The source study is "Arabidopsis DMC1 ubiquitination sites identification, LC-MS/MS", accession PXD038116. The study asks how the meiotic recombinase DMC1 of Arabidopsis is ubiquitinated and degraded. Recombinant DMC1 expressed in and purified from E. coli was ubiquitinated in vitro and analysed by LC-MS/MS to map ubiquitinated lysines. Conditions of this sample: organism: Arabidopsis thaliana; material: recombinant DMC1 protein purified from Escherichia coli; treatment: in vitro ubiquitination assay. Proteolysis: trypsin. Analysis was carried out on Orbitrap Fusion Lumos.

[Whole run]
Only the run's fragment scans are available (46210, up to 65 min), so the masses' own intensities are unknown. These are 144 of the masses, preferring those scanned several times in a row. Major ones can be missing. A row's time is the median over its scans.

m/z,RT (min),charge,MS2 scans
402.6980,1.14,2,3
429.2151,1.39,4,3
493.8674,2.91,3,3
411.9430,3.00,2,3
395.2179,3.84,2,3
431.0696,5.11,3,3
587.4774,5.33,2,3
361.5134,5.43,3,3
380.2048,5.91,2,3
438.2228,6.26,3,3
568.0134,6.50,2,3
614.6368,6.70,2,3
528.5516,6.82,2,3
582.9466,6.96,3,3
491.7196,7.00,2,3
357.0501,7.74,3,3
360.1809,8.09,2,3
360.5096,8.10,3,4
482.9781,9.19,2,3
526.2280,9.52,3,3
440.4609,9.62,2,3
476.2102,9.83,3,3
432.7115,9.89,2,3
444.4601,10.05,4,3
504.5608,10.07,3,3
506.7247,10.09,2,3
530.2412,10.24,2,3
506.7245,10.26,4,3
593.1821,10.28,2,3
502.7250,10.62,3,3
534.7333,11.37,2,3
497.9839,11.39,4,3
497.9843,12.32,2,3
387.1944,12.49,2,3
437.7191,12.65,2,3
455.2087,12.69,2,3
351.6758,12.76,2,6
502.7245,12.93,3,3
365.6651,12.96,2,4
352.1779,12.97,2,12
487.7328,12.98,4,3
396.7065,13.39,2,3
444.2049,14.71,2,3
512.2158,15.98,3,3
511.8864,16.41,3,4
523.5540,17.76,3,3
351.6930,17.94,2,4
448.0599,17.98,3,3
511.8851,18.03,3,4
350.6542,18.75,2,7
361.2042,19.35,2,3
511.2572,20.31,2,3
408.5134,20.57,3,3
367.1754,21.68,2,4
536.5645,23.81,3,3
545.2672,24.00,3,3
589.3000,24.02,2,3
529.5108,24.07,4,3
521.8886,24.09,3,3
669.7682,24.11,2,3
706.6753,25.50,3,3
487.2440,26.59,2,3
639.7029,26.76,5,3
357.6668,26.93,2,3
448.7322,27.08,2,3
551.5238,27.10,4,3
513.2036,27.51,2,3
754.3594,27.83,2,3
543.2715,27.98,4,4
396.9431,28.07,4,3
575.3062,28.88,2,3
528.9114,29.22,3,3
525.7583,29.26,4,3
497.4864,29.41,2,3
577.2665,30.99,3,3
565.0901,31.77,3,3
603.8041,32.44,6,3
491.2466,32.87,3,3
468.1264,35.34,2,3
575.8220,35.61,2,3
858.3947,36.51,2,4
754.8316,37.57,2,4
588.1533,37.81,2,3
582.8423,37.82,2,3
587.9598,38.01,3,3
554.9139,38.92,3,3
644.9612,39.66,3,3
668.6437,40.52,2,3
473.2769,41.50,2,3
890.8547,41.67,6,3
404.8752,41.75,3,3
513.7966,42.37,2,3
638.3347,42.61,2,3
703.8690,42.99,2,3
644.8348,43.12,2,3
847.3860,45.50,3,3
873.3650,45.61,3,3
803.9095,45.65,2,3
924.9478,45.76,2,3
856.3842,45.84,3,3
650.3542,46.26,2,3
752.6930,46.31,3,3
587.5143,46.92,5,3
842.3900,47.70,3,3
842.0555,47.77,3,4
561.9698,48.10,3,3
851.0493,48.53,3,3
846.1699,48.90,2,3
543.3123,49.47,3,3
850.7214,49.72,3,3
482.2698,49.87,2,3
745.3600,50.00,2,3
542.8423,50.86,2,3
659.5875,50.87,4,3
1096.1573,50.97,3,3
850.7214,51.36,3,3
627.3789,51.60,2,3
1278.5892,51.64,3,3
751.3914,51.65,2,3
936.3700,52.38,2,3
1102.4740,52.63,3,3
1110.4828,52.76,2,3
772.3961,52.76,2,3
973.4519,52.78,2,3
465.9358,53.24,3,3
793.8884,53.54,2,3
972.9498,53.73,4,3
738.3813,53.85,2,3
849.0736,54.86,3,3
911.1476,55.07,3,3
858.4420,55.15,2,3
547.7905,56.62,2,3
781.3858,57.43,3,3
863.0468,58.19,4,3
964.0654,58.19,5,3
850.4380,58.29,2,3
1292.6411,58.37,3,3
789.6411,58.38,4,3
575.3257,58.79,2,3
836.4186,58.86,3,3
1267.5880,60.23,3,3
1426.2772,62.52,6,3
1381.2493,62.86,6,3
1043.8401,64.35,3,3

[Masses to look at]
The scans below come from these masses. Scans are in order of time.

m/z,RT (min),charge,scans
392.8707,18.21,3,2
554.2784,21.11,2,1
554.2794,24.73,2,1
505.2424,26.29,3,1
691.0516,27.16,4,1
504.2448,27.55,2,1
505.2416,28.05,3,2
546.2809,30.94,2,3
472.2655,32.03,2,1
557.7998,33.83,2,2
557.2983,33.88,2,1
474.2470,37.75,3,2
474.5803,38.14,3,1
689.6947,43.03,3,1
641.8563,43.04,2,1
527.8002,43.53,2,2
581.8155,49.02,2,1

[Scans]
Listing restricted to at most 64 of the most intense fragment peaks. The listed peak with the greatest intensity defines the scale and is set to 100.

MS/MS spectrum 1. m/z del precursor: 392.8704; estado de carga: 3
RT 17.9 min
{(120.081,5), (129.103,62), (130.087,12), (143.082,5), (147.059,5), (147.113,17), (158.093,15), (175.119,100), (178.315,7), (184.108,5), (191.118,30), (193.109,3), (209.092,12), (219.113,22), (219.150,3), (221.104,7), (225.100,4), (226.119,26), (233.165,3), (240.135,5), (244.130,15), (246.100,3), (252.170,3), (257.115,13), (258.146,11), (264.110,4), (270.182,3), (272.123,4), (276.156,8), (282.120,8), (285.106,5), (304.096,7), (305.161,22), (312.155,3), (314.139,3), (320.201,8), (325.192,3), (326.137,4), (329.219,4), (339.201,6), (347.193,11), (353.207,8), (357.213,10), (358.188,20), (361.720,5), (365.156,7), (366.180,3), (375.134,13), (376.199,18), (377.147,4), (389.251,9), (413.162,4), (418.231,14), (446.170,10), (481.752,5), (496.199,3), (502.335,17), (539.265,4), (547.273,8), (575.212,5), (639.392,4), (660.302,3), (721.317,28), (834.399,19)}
Interpretation: VDKIC(pam)EAAEK (almost certain, 99%)
Interpreted peaks: 147.113 y1 +K; 276.156 y2 +E; 347.193 y3 +A; 418.231 y4 +A; 547.273 y5 +E; 721.317 y6 +C(pam); 834.399 y7 +I; 481.752 y8 2+ +K; 539.265 y9 2+ +D; 129.103 y1-H2O; 130.087 y1-NH3; 258.146 y2-H2O

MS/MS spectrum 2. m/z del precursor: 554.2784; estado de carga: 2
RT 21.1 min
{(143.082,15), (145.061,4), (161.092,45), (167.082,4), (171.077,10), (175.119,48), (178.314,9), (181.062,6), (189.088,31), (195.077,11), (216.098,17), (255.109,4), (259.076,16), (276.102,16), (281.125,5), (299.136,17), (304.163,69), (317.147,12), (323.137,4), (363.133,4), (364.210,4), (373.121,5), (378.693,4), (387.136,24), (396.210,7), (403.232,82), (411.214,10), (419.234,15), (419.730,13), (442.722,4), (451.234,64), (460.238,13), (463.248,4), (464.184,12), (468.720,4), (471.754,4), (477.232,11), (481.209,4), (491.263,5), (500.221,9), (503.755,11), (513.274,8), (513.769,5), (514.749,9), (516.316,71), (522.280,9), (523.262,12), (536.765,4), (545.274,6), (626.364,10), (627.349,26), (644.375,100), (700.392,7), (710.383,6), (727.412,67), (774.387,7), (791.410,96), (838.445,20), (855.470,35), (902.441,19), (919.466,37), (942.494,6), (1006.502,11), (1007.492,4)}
Interpretation: TSQM(ox)QLVER (almost certain, 99%)
Interpreted peaks: 175.119 y1 +R; 304.163 y2 +E; 403.232 y3 +V; 516.316 y4 +L; 644.375 y5 +Q; 791.410 y6 +M(ox); 396.210 y6 2+; 919.466 y7 +Q; 460.238 y7 2+; 1006.502 y8 +S; 503.755 y8 2+; 189.088 b2 +TS; 317.147 b3 +Q; 464.184 b4 +M(ox); 626.364 y5-H2O; 627.349 y5-NH3; 727.412 y6-CH4SO; 774.387 y6-NH3; 364.210 y6-CH4SO 2+; 855.470 y7-CH4SO; 902.441 y7-NH3; 451.234 y7-H2O 2+; 471.754 y8-CH4SO 2+; 171.077 b2-H2O; 299.136 b3-H2O; 161.092 a2; 522.280 prec-CH4SO 2+; 545.274 prec-H2O 2+; 216.098 int. SQ; 276.102 int. QM(ox); 363.133 int. SQM(ox)

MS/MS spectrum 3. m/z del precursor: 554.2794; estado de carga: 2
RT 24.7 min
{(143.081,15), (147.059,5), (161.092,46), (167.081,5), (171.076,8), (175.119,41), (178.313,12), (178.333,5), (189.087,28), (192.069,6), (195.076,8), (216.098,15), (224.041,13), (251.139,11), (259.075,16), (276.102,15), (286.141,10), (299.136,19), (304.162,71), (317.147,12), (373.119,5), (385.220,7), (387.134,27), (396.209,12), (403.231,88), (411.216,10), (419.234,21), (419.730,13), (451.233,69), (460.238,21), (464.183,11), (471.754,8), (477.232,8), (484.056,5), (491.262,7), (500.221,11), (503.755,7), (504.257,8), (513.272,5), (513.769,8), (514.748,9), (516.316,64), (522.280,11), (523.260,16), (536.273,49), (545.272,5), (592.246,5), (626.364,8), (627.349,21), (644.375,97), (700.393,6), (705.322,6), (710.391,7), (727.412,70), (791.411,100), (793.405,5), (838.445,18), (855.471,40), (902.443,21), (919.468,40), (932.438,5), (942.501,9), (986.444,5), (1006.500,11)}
The same precursor as scan 2, but 4 min later. Shared peaks include that scan's y4, y5, y6, y6 2+, y7, y7 2+, y8 and y8 2+.
Interpretation: TSQM(ox)QLVER (almost certain, 99%)
Interpreted peaks: 175.119 y1 +R; 304.162 y2 +E; 403.231 y3 +V; 516.316 y4 +L; 644.375 y5 +Q; 791.411 y6 +M(ox); 396.209 y6 2+; 919.468 y7 +Q; 460.238 y7 2+; 1006.500 y8 +S; 503.755 y8 2+; 189.087 b2 +TS; 317.147 b3 +Q; 464.183 b4 +M(ox); 592.246 b5 +Q; 705.322 b6 +L; 385.220 y3-H2O; 626.364 y5-H2O; 627.349 y5-NH3; 727.412 y6-CH4SO; 855.471 y7-CH4SO; 902.443 y7-NH3; 451.233 y7-H2O 2+; 942.501 y8-CH4SO; 471.754 y8-CH4SO 2+; 171.076 b2-H2O; 299.136 b3-H2O; 161.092 a2; 522.280 prec-CH4SO 2+; 545.272 prec-H2O 2+; 216.098 int. SQ; 276.102 int. QM(ox); 504.257 y8 2+ 13C

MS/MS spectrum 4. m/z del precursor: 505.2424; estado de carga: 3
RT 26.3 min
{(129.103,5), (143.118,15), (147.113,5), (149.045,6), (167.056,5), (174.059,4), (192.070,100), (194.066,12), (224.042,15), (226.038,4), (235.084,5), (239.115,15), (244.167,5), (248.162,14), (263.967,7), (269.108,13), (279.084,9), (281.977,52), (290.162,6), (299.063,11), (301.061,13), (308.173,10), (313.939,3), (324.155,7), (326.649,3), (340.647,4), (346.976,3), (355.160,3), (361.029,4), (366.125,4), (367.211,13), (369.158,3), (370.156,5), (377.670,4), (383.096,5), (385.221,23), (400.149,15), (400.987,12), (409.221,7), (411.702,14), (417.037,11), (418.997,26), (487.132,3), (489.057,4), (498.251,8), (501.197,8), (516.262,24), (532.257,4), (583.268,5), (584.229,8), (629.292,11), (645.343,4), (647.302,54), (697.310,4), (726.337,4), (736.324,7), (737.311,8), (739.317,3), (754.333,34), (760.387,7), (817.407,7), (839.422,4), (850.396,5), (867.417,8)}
Interpretation: GIHTC(pam)NGLMMHTK (almost certain, 99%)
Interpreted peaks: 147.113 y1 +K; 248.162 y2 +T; 385.221 y3 +H; 516.262 y4 +M; 647.302 y5 +M; 324.155 y5 2+; 760.387 y6 +L; 817.407 y7 +G; 308.173 b3 +GIH; 409.221 b4 +T; 583.268 b5 +C(pam); 697.310 b6 +N; 754.333 b7 +G; 377.670 b7 2+; 867.417 b8 +L; 129.103 y1-H2O; 367.211 y3-H2O; 498.251 y4-H2O; 629.292 y5-H2O; 290.162 b3-H2O; 340.647 b6-NH3 2+; 736.324 b7-H2O; 737.311 b7-NH3; 369.158 b7-NH3 2+; 850.396 b8-NH3; 143.118 a2; 726.337 a7; 839.422 a8; 239.115 int. HT; 269.108 int. MH; 370.156 int. MHT; 400.149 int. MMH; 501.197 int. MMHT

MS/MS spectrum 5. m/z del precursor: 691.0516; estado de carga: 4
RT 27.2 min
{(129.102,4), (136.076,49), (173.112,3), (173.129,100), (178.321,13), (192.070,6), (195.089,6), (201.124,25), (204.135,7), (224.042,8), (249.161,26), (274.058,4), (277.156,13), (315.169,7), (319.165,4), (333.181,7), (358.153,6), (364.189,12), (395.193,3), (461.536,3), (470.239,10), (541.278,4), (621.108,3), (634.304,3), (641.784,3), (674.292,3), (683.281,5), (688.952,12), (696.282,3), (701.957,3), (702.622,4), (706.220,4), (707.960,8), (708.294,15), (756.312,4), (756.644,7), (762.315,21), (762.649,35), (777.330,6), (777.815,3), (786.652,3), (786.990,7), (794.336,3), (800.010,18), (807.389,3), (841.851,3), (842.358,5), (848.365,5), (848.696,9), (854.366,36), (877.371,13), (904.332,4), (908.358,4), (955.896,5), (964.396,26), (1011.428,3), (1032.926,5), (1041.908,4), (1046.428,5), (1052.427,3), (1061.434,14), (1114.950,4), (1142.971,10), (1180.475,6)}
Interpretation: SLYLYGHC(pam)AEGDC(pam)REDEHAHEGK (almost certain, 99%)
Interpreted peaks: 204.135 y2 +GK; 333.181 y3 +E; 470.239 y4 +H; 541.278 y5 +A; 777.330 y13 2+; 841.851 y14 2+ +E; 877.371 y15 2+ +A; 964.396 y16 2+ +C(pam); 1032.926 y17 2+ +H; 688.952 y17 3+; 1061.434 y18 2+ +G; 707.960 y18 3+; 1142.971 y19 2+ +Y; 762.315 y19 3+; 800.010 y20 3+ +L; 854.366 y21 3+ +Y; 201.124 b2 +SL; 364.189 b3 +Y; 129.102 y1-H2O; 315.169 y3-H2O; 395.193 y7-H2O 2+; 1052.427 y18-H2O 2+; 173.129 a2; 195.089 int. GH; 249.161 int. LY-CO; 277.156 int. LY; 358.153 int. YGH; 136.076 imm Y; 708.294 y18 3+ 13C; 762.649 y19 3+ 13C; 842.358 y14 2+ 13C

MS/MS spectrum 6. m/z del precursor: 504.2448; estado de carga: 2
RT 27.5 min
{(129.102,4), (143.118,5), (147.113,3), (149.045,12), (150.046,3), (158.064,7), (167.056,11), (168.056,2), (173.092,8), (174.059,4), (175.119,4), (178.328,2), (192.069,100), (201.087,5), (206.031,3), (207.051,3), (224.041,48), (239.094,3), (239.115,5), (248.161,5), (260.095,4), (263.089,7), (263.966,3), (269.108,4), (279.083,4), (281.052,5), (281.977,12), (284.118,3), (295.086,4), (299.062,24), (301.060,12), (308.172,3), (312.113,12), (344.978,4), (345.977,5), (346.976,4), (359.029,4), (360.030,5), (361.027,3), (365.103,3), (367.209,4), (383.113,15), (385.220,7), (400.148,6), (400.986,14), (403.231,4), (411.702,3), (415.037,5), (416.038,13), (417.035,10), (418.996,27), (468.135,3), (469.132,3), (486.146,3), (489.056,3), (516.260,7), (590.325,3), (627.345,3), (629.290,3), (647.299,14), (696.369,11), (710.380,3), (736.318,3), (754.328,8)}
Interpretation: C(pam)HPFFTGK (more likely than not, 80%)
Interpreted peaks: 147.113 y1 +K; 696.369 y6; 312.113 b2 +C(pam)H; 129.102 y1-H2O; 284.118 a2

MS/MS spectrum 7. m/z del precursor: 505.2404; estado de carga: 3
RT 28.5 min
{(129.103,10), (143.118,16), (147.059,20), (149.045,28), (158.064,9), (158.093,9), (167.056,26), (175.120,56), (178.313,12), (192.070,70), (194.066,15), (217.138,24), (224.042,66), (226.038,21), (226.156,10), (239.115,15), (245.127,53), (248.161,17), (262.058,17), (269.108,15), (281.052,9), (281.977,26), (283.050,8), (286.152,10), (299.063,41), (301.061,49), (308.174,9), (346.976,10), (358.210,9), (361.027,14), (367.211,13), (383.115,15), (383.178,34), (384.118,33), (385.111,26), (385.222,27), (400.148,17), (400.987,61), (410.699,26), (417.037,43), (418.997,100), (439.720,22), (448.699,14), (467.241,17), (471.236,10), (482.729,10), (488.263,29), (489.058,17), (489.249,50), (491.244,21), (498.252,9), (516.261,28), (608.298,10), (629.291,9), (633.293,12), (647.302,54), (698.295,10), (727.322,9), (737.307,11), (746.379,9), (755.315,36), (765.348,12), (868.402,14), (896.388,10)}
The same precursor as scan 4, but 2 min later. The peaks in common include scan 4's b3, y2, y3, y4 and y5.
Interpretation: GIHTC(pam)NGLMMHTK (highly likely, 85%)
Interpreted peaks: 248.161 y2 +TK; 385.222 y3 +H; 516.261 y4 +M; 647.302 y5 +M; 308.174 b3 +GIH; 129.103 y1-H2O; 367.211 y3-H2O; 498.252 y4-H2O; 629.291 y5-H2O; 737.307 b7-NH3; 143.118 a2

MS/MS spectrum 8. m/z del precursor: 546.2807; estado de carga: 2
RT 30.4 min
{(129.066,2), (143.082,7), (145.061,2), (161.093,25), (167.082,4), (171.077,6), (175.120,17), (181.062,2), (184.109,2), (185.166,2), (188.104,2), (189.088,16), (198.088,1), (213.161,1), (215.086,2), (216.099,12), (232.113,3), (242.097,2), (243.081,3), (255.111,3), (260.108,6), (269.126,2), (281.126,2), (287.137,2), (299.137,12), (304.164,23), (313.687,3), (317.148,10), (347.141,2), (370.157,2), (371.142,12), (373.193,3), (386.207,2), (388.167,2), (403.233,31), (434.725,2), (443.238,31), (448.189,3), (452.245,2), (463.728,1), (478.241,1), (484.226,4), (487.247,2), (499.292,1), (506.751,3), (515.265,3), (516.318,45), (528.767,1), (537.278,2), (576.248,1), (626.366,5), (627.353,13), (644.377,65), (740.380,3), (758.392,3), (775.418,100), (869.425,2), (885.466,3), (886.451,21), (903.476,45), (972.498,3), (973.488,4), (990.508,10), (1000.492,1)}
Relative to scan 2, this peptide measures about 16.00 Da lighter. Recurring here: scan 2's b2, b3, y1, y2, y3, y4 and y5. Moved by the same mass, divided by the ion's charge: that scan's b4 to 448.189, y6 to 775.418, y7 to 903.476, y7 2+ to 452.245, y8 to 990.508.
Interpretation: TSQMQLVER (almost certain, 99%)
Interpreted peaks: 175.120 y1 +R; 304.164 y2 +E; 403.233 y3 +V; 516.318 y4 +L; 644.377 y5 +Q; 775.418 y6 +M; 903.476 y7 +Q; 452.245 y7 2+; 990.508 y8 +S; 189.088 b2 +TS; 317.148 b3 +Q; 448.189 b4 +M; 576.248 b5 +Q; 287.137 y2-NH3; 386.207 y3-NH3; 499.292 y4-NH3; 626.366 y5-H2O; 627.353 y5-NH3; 313.687 y5-H2O 2+; 758.392 y6-NH3; 885.466 y7-H2O; 886.451 y7-NH3; 443.238 y7-H2O 2+; 972.498 y8-H2O; 973.488 y8-NH3; 487.247 y8-NH3 2+; 171.077 b2-H2O; 299.137 b3-H2O; 161.093 a2; 537.278 prec-H2O 2+; 185.166 int. LV-CO; 188.104 int. SQ-CO; 198.088 int. SQ-H2O; 213.161 int. LV; 216.099 int. SQ; 232.113 int. QM-CO; 260.108 int. QM; 347.141 int. SQM; 373.193 int. MQL; 388.167 int. QMQ

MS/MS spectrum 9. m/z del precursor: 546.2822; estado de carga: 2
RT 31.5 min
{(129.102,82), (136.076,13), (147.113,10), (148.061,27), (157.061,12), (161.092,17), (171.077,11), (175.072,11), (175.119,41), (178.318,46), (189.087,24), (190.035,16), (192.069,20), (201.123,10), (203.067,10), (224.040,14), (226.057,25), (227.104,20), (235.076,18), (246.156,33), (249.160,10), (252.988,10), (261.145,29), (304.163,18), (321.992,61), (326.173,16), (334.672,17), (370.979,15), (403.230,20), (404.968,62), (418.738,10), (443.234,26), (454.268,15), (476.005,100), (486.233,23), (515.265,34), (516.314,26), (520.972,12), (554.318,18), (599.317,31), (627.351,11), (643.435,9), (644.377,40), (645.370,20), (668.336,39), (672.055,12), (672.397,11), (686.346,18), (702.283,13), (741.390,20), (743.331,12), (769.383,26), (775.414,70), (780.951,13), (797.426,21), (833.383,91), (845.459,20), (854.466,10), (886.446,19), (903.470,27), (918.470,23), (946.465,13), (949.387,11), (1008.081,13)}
Same precursor as scan 8. The peaks in common include scan 8's b2, y1, y2, y3, y4, y5, y6 and y7.
Interpretation: TSQMQLVER (almost certain, 99%)
Interpreted peaks: 175.119 y1 +R; 304.163 y2 +E; 403.230 y3 +V; 516.314 y4 +L; 644.377 y5 +Q; 775.414 y6 +M; 903.470 y7 +Q; 189.087 b2 +TS; 627.351 y5-NH3; 886.446 y7-NH3; 443.234 y7-H2O 2+; 171.077 b2-H2O; 161.092 a2

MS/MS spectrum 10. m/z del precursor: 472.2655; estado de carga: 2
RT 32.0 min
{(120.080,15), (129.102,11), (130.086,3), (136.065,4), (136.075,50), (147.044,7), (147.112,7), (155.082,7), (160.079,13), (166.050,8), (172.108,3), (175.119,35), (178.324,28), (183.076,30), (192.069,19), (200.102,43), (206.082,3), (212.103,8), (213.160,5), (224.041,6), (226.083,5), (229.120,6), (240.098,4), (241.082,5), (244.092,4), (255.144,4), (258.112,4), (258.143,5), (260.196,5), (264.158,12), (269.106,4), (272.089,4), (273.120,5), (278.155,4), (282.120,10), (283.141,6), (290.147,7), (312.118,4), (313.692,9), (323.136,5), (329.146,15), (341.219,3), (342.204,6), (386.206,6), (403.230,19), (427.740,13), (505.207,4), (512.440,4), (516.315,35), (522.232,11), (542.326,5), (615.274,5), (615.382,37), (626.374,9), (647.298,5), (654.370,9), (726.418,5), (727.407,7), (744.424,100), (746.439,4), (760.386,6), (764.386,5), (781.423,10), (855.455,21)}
Interpretation: AQEVLLDR (almost certain, 99%)
Interpreted peaks: 175.119 y1 +R; 290.147 y2 +D; 403.230 y3 +L; 516.315 y4 +L; 615.382 y5 +V; 744.424 y6 +E; 200.102 b2 +AQ; 329.146 b3 +E; 273.120 y2-NH3; 386.206 y3-NH3; 726.418 y6-H2O; 855.455 y7-NH3; 427.740 y7-H2O 2+; 183.076 b2-NH3; 312.118 b3-NH3; 172.108 a2; 213.160 int. VL; 229.120 int. EV; 342.204 int. EVL

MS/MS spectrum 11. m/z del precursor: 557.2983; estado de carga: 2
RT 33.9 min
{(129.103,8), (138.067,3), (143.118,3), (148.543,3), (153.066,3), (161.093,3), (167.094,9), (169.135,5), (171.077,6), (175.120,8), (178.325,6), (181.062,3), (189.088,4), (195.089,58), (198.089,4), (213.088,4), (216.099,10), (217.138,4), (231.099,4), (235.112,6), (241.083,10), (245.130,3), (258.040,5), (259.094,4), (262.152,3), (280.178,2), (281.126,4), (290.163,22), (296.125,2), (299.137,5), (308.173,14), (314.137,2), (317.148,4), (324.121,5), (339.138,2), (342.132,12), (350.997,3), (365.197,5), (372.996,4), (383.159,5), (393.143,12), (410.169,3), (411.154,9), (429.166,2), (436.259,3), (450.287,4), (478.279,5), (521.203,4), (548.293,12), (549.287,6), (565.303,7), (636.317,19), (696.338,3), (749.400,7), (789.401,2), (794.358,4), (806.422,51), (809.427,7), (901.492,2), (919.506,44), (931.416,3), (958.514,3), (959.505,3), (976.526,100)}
Interpretation: HGLGISC(pam)LSR (almost certain, 99%)
Interpreted peaks: 175.120 y1 +R; 262.152 y2 +S; 549.287 y4 +C(pam)L; 636.317 y5 +S; 749.400 y6 +I; 806.422 y7 +G; 919.506 y8 +L; 976.526 y9 +G; 195.089 b2 +HG; 308.173 b3 +L; 365.197 b4 +G; 478.279 b5 +I; 789.401 y7-NH3; 901.492 y8-H2O; 958.514 y9-H2O; 959.505 y9-NH3; 290.163 b3-H2O; 167.094 a2; 280.178 a3; 450.287 a5; 548.293 prec-H2O 2+

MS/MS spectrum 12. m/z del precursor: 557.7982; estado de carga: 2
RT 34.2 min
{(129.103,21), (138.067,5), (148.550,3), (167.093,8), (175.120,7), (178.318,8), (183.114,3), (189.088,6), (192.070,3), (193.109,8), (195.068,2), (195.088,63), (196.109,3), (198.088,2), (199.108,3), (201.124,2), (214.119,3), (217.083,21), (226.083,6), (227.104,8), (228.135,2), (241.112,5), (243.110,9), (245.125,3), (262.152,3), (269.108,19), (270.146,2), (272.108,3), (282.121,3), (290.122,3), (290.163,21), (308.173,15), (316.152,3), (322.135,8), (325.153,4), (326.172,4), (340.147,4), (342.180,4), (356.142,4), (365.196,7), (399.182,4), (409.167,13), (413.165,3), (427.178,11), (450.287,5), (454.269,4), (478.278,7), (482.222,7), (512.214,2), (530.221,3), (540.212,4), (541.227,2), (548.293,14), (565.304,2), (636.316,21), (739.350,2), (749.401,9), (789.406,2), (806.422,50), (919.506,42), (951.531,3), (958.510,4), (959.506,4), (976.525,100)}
Interpretation: HGLGISC(pam)LSR via the M+1 peak (almost certain, 99%)
Interpreted peaks: 175.120 y1 +R; 262.152 y2 +S; 636.316 y5 +SC(pam)L; 749.401 y6 +I; 806.422 y7 +G; 919.506 y8 +L; 976.525 y9 +G; 195.088 b2 +HG; 308.173 b3 +L; 365.196 b4 +G; 478.278 b5 +I; 245.125 y2-NH3; 958.510 y9-H2O; 959.506 y9-NH3; 290.163 b3-H2O; 167.093 a2; 450.287 a5; 548.293 prec-H2O 2+; 183.114 int. IS-H2O; 201.124 int. IS; 228.135 int. GLG

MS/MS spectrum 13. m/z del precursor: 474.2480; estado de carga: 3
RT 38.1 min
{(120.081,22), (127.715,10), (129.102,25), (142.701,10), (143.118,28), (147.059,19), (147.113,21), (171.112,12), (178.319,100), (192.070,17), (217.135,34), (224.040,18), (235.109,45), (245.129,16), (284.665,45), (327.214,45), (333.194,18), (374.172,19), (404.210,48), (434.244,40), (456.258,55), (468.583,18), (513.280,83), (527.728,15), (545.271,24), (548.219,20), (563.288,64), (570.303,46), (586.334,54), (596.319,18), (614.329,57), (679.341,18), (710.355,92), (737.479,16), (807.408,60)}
Interpretation: RAVEGTPFEC(pam)LK (almost certain, 99%)
Interpreted peaks: 147.113 y1 +K; 434.244 y3 +C(pam)L; 563.288 y4 +E; 710.355 y5 +F; 807.408 y6 +P; 404.210 y6 2+; 327.214 b3 +RAV; 456.258 b4 +E; 513.280 b5 +G; 614.329 b6 +T; 129.102 y1-H2O; 545.271 y4-H2O; 596.319 b6-H2O; 586.334 a6; 143.118 int. AV-CO; 171.112 int. AV; 217.135 int. PF-CO; 245.129 int. PF; 374.172 int. PFE; 548.219 int. PFEC(pam); 120.081 imm F

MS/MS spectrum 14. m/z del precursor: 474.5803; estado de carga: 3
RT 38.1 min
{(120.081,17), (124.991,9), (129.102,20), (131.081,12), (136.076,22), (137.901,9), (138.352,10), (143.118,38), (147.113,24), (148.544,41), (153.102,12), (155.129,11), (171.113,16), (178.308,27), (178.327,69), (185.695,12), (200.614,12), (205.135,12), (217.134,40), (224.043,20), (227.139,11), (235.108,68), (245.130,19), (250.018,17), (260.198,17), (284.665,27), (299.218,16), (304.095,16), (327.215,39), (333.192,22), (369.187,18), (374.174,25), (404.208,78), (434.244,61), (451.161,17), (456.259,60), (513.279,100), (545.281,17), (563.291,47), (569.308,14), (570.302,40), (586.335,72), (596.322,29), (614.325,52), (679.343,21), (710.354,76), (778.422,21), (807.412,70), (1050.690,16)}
Interpretation: RAVEGTPFEC(pam)LK via the M+1 peak (highly likely, 90%)
Interpreted peaks: 147.113 y1 +K; 260.198 y2 +L; 434.244 y3 +C(pam); 563.291 y4 +E; 710.354 y5 +F; 807.412 y6 +P; 404.208 y6 2+; 327.215 b3 +RAV; 456.259 b4 +E; 513.279 b5 +G; 614.325 b6 +T; 129.102 y1-H2O; 545.281 y4-H2O; 596.322 b6-H2O; 299.218 a3; 586.335 a6; 143.118 int. AV-CO; 171.113 int. AV; 217.134 int. PF-CO; 245.130 int. PF; 304.095 int. EC(pam); 374.174 int. PFE; 120.081 imm F

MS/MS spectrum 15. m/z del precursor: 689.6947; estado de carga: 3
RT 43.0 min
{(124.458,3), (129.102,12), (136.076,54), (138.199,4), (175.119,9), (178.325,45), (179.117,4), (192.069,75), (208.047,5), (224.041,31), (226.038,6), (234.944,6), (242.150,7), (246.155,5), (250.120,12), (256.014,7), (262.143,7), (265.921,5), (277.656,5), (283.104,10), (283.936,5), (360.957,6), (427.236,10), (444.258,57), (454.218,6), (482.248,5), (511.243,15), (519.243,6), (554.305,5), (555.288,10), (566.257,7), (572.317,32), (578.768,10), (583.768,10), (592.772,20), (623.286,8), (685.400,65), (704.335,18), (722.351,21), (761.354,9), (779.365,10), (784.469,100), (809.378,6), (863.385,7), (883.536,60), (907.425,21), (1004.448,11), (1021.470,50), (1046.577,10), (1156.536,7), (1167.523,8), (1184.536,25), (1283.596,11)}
Interpretation: ELDHAGVGQNYVVIQPTAR (almost certain, 99%)
Interpreted peaks: 175.119 y1 +R; 246.155 y2 +A; 444.258 y4 +PT; 572.317 y5 +Q; 685.400 y6 +I; 784.469 y7 +V; 883.536 y8 +V; 566.257 b5; 623.286 b6 +G; 722.351 b7 +V; 779.365 b8 +G; 907.425 b9 +Q; 454.218 b9 2+; 1021.470 b10 +N; 511.243 b10 2+; 1184.536 b11 +Y; 592.772 b11 2+; 1283.596 b12 +V; 427.236 y4-NH3; 554.305 y5-H2O; 555.288 y5-NH3; 277.656 y5-H2O 2+; 704.335 b7-H2O; 761.354 b8-H2O; 1004.448 b10-NH3; 583.768 b11-H2O 2+; 1156.536 a11; 242.150 int. IQ; 136.076 imm Y

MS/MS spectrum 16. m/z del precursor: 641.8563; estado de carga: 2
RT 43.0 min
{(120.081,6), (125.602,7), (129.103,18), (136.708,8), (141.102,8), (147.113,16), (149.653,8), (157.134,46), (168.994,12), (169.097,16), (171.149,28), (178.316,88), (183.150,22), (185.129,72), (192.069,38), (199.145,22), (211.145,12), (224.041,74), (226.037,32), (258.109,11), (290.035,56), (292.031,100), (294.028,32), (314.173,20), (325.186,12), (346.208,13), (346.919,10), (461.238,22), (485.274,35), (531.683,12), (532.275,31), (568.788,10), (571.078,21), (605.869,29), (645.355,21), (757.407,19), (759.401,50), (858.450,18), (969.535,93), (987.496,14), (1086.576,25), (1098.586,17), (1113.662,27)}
Interpretation: LAEPINLADAQK (almost certain, 99%)
Interpreted peaks: 147.113 y1 +K; 346.208 y3 +AQ; 461.238 y4 +D; 532.275 y5 +A; 645.355 y6 +L; 759.401 y7 +N; 969.535 y9 +PI; 485.274 y9 2+; 1098.586 y10 +E; 185.129 b2 +LA; 314.173 b3 +E; 129.103 y1-H2O; 157.134 a2; 258.109 int. ADA; 325.186 int. PIN

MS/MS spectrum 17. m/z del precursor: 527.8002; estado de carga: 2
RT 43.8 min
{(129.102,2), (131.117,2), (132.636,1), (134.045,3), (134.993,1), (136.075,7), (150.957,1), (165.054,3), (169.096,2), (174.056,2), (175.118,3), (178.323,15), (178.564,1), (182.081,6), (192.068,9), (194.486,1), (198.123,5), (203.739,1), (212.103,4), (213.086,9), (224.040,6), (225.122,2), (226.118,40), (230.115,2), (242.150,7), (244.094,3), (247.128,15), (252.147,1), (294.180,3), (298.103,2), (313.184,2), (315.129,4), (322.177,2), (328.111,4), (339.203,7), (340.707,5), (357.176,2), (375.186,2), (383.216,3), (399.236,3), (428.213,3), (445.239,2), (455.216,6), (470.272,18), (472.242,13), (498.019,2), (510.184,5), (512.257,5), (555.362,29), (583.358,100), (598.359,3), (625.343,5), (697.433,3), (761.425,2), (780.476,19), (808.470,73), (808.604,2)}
Interpretation: RIEAIPQID (almost certain, 99%)
Interpreted peaks: 134.045 y1 +D; 247.128 y2 +I; 375.186 y3 +Q; 472.242 y4 +P; 399.236 b3 +RIE; 470.272 b4 +A; 583.358 b5 +I; 340.707 b6 2+ +P; 808.470 b7 +Q; 357.176 y3-H2O; 455.216 y4-NH3; 555.362 a5; 780.476 a7; 198.123 int. PQ-CO; 226.118 int. PQ; 242.150 int. QI; 339.203 int. IPQ

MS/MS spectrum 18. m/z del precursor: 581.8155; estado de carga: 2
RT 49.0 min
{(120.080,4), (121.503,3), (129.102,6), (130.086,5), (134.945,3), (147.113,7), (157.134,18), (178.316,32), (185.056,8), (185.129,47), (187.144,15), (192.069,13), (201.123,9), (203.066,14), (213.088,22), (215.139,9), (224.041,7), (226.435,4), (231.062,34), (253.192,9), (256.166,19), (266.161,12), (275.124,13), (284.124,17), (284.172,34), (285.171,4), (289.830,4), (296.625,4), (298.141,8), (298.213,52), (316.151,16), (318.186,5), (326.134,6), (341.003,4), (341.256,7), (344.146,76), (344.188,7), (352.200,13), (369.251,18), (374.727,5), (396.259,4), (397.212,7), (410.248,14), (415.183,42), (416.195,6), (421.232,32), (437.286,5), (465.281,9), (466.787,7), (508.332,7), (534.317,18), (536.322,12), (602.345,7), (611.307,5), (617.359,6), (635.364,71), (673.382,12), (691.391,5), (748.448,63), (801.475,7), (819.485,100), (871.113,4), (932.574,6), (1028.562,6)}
Interpretation: DDIAITLHHK (almost certain, 99%)
Interpreted peaks: 147.113 y1 +K; 284.172 y2 +H; 421.232 y3 +H; 534.317 y4 +L; 635.364 y5 +T; 318.186 y5 2+; 748.448 y6 +I; 374.727 y6 2+; 819.485 y7 +A; 410.248 y7 2+; 932.574 y8 +I; 466.787 y8 2+; 231.062 b2 +DD; 344.146 b3 +I; 415.183 b4 +A; 129.102 y1-H2O; 130.086 y1-NH3; 266.161 y2-H2O; 617.359 y5-H2O; 801.475 y7-H2O; 326.134 b3-H2O; 611.307 b6-H2O; 203.066 a2; 316.151 a3; 157.134 int. IA-CO; 185.129 int. IA; 187.144 int. IT-CO; 215.139 int. IT; 275.124 int. HH; 298.213 int. IAI; 352.200 int. TLH; 465.281 int. ITLH

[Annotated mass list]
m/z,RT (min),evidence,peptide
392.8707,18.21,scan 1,VDKIC(pam)EAAEK
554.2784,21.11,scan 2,TSQM(ox)QLVER
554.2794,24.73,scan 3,TSQM(ox)QLVER
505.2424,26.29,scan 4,GIHTC(pam)NGLMMHTK
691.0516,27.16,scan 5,SLYLYGHC(pam)AEGDC(pam)REDEHAHEGK
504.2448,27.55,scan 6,C(pam)HPFFTGK (uncertain)
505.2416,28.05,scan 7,GIHTC(pam)NGLMMHTK
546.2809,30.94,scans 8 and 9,TSQMQLVER
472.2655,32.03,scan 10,AQEVLLDR
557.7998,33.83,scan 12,HGLGISC(pam)LSR via the M+1 peak
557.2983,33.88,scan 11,HGLGISC(pam)LSR
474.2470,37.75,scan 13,RAVEGTPFEC(pam)LK
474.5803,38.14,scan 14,RAVEGTPFEC(pam)LK via the M+1 peak
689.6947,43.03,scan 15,ELDHAGVGQNYVVIQPTAR
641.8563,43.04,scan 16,LAEPINLADAQK
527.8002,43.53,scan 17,RIEAIPQID
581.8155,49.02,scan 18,DDIAITLHHK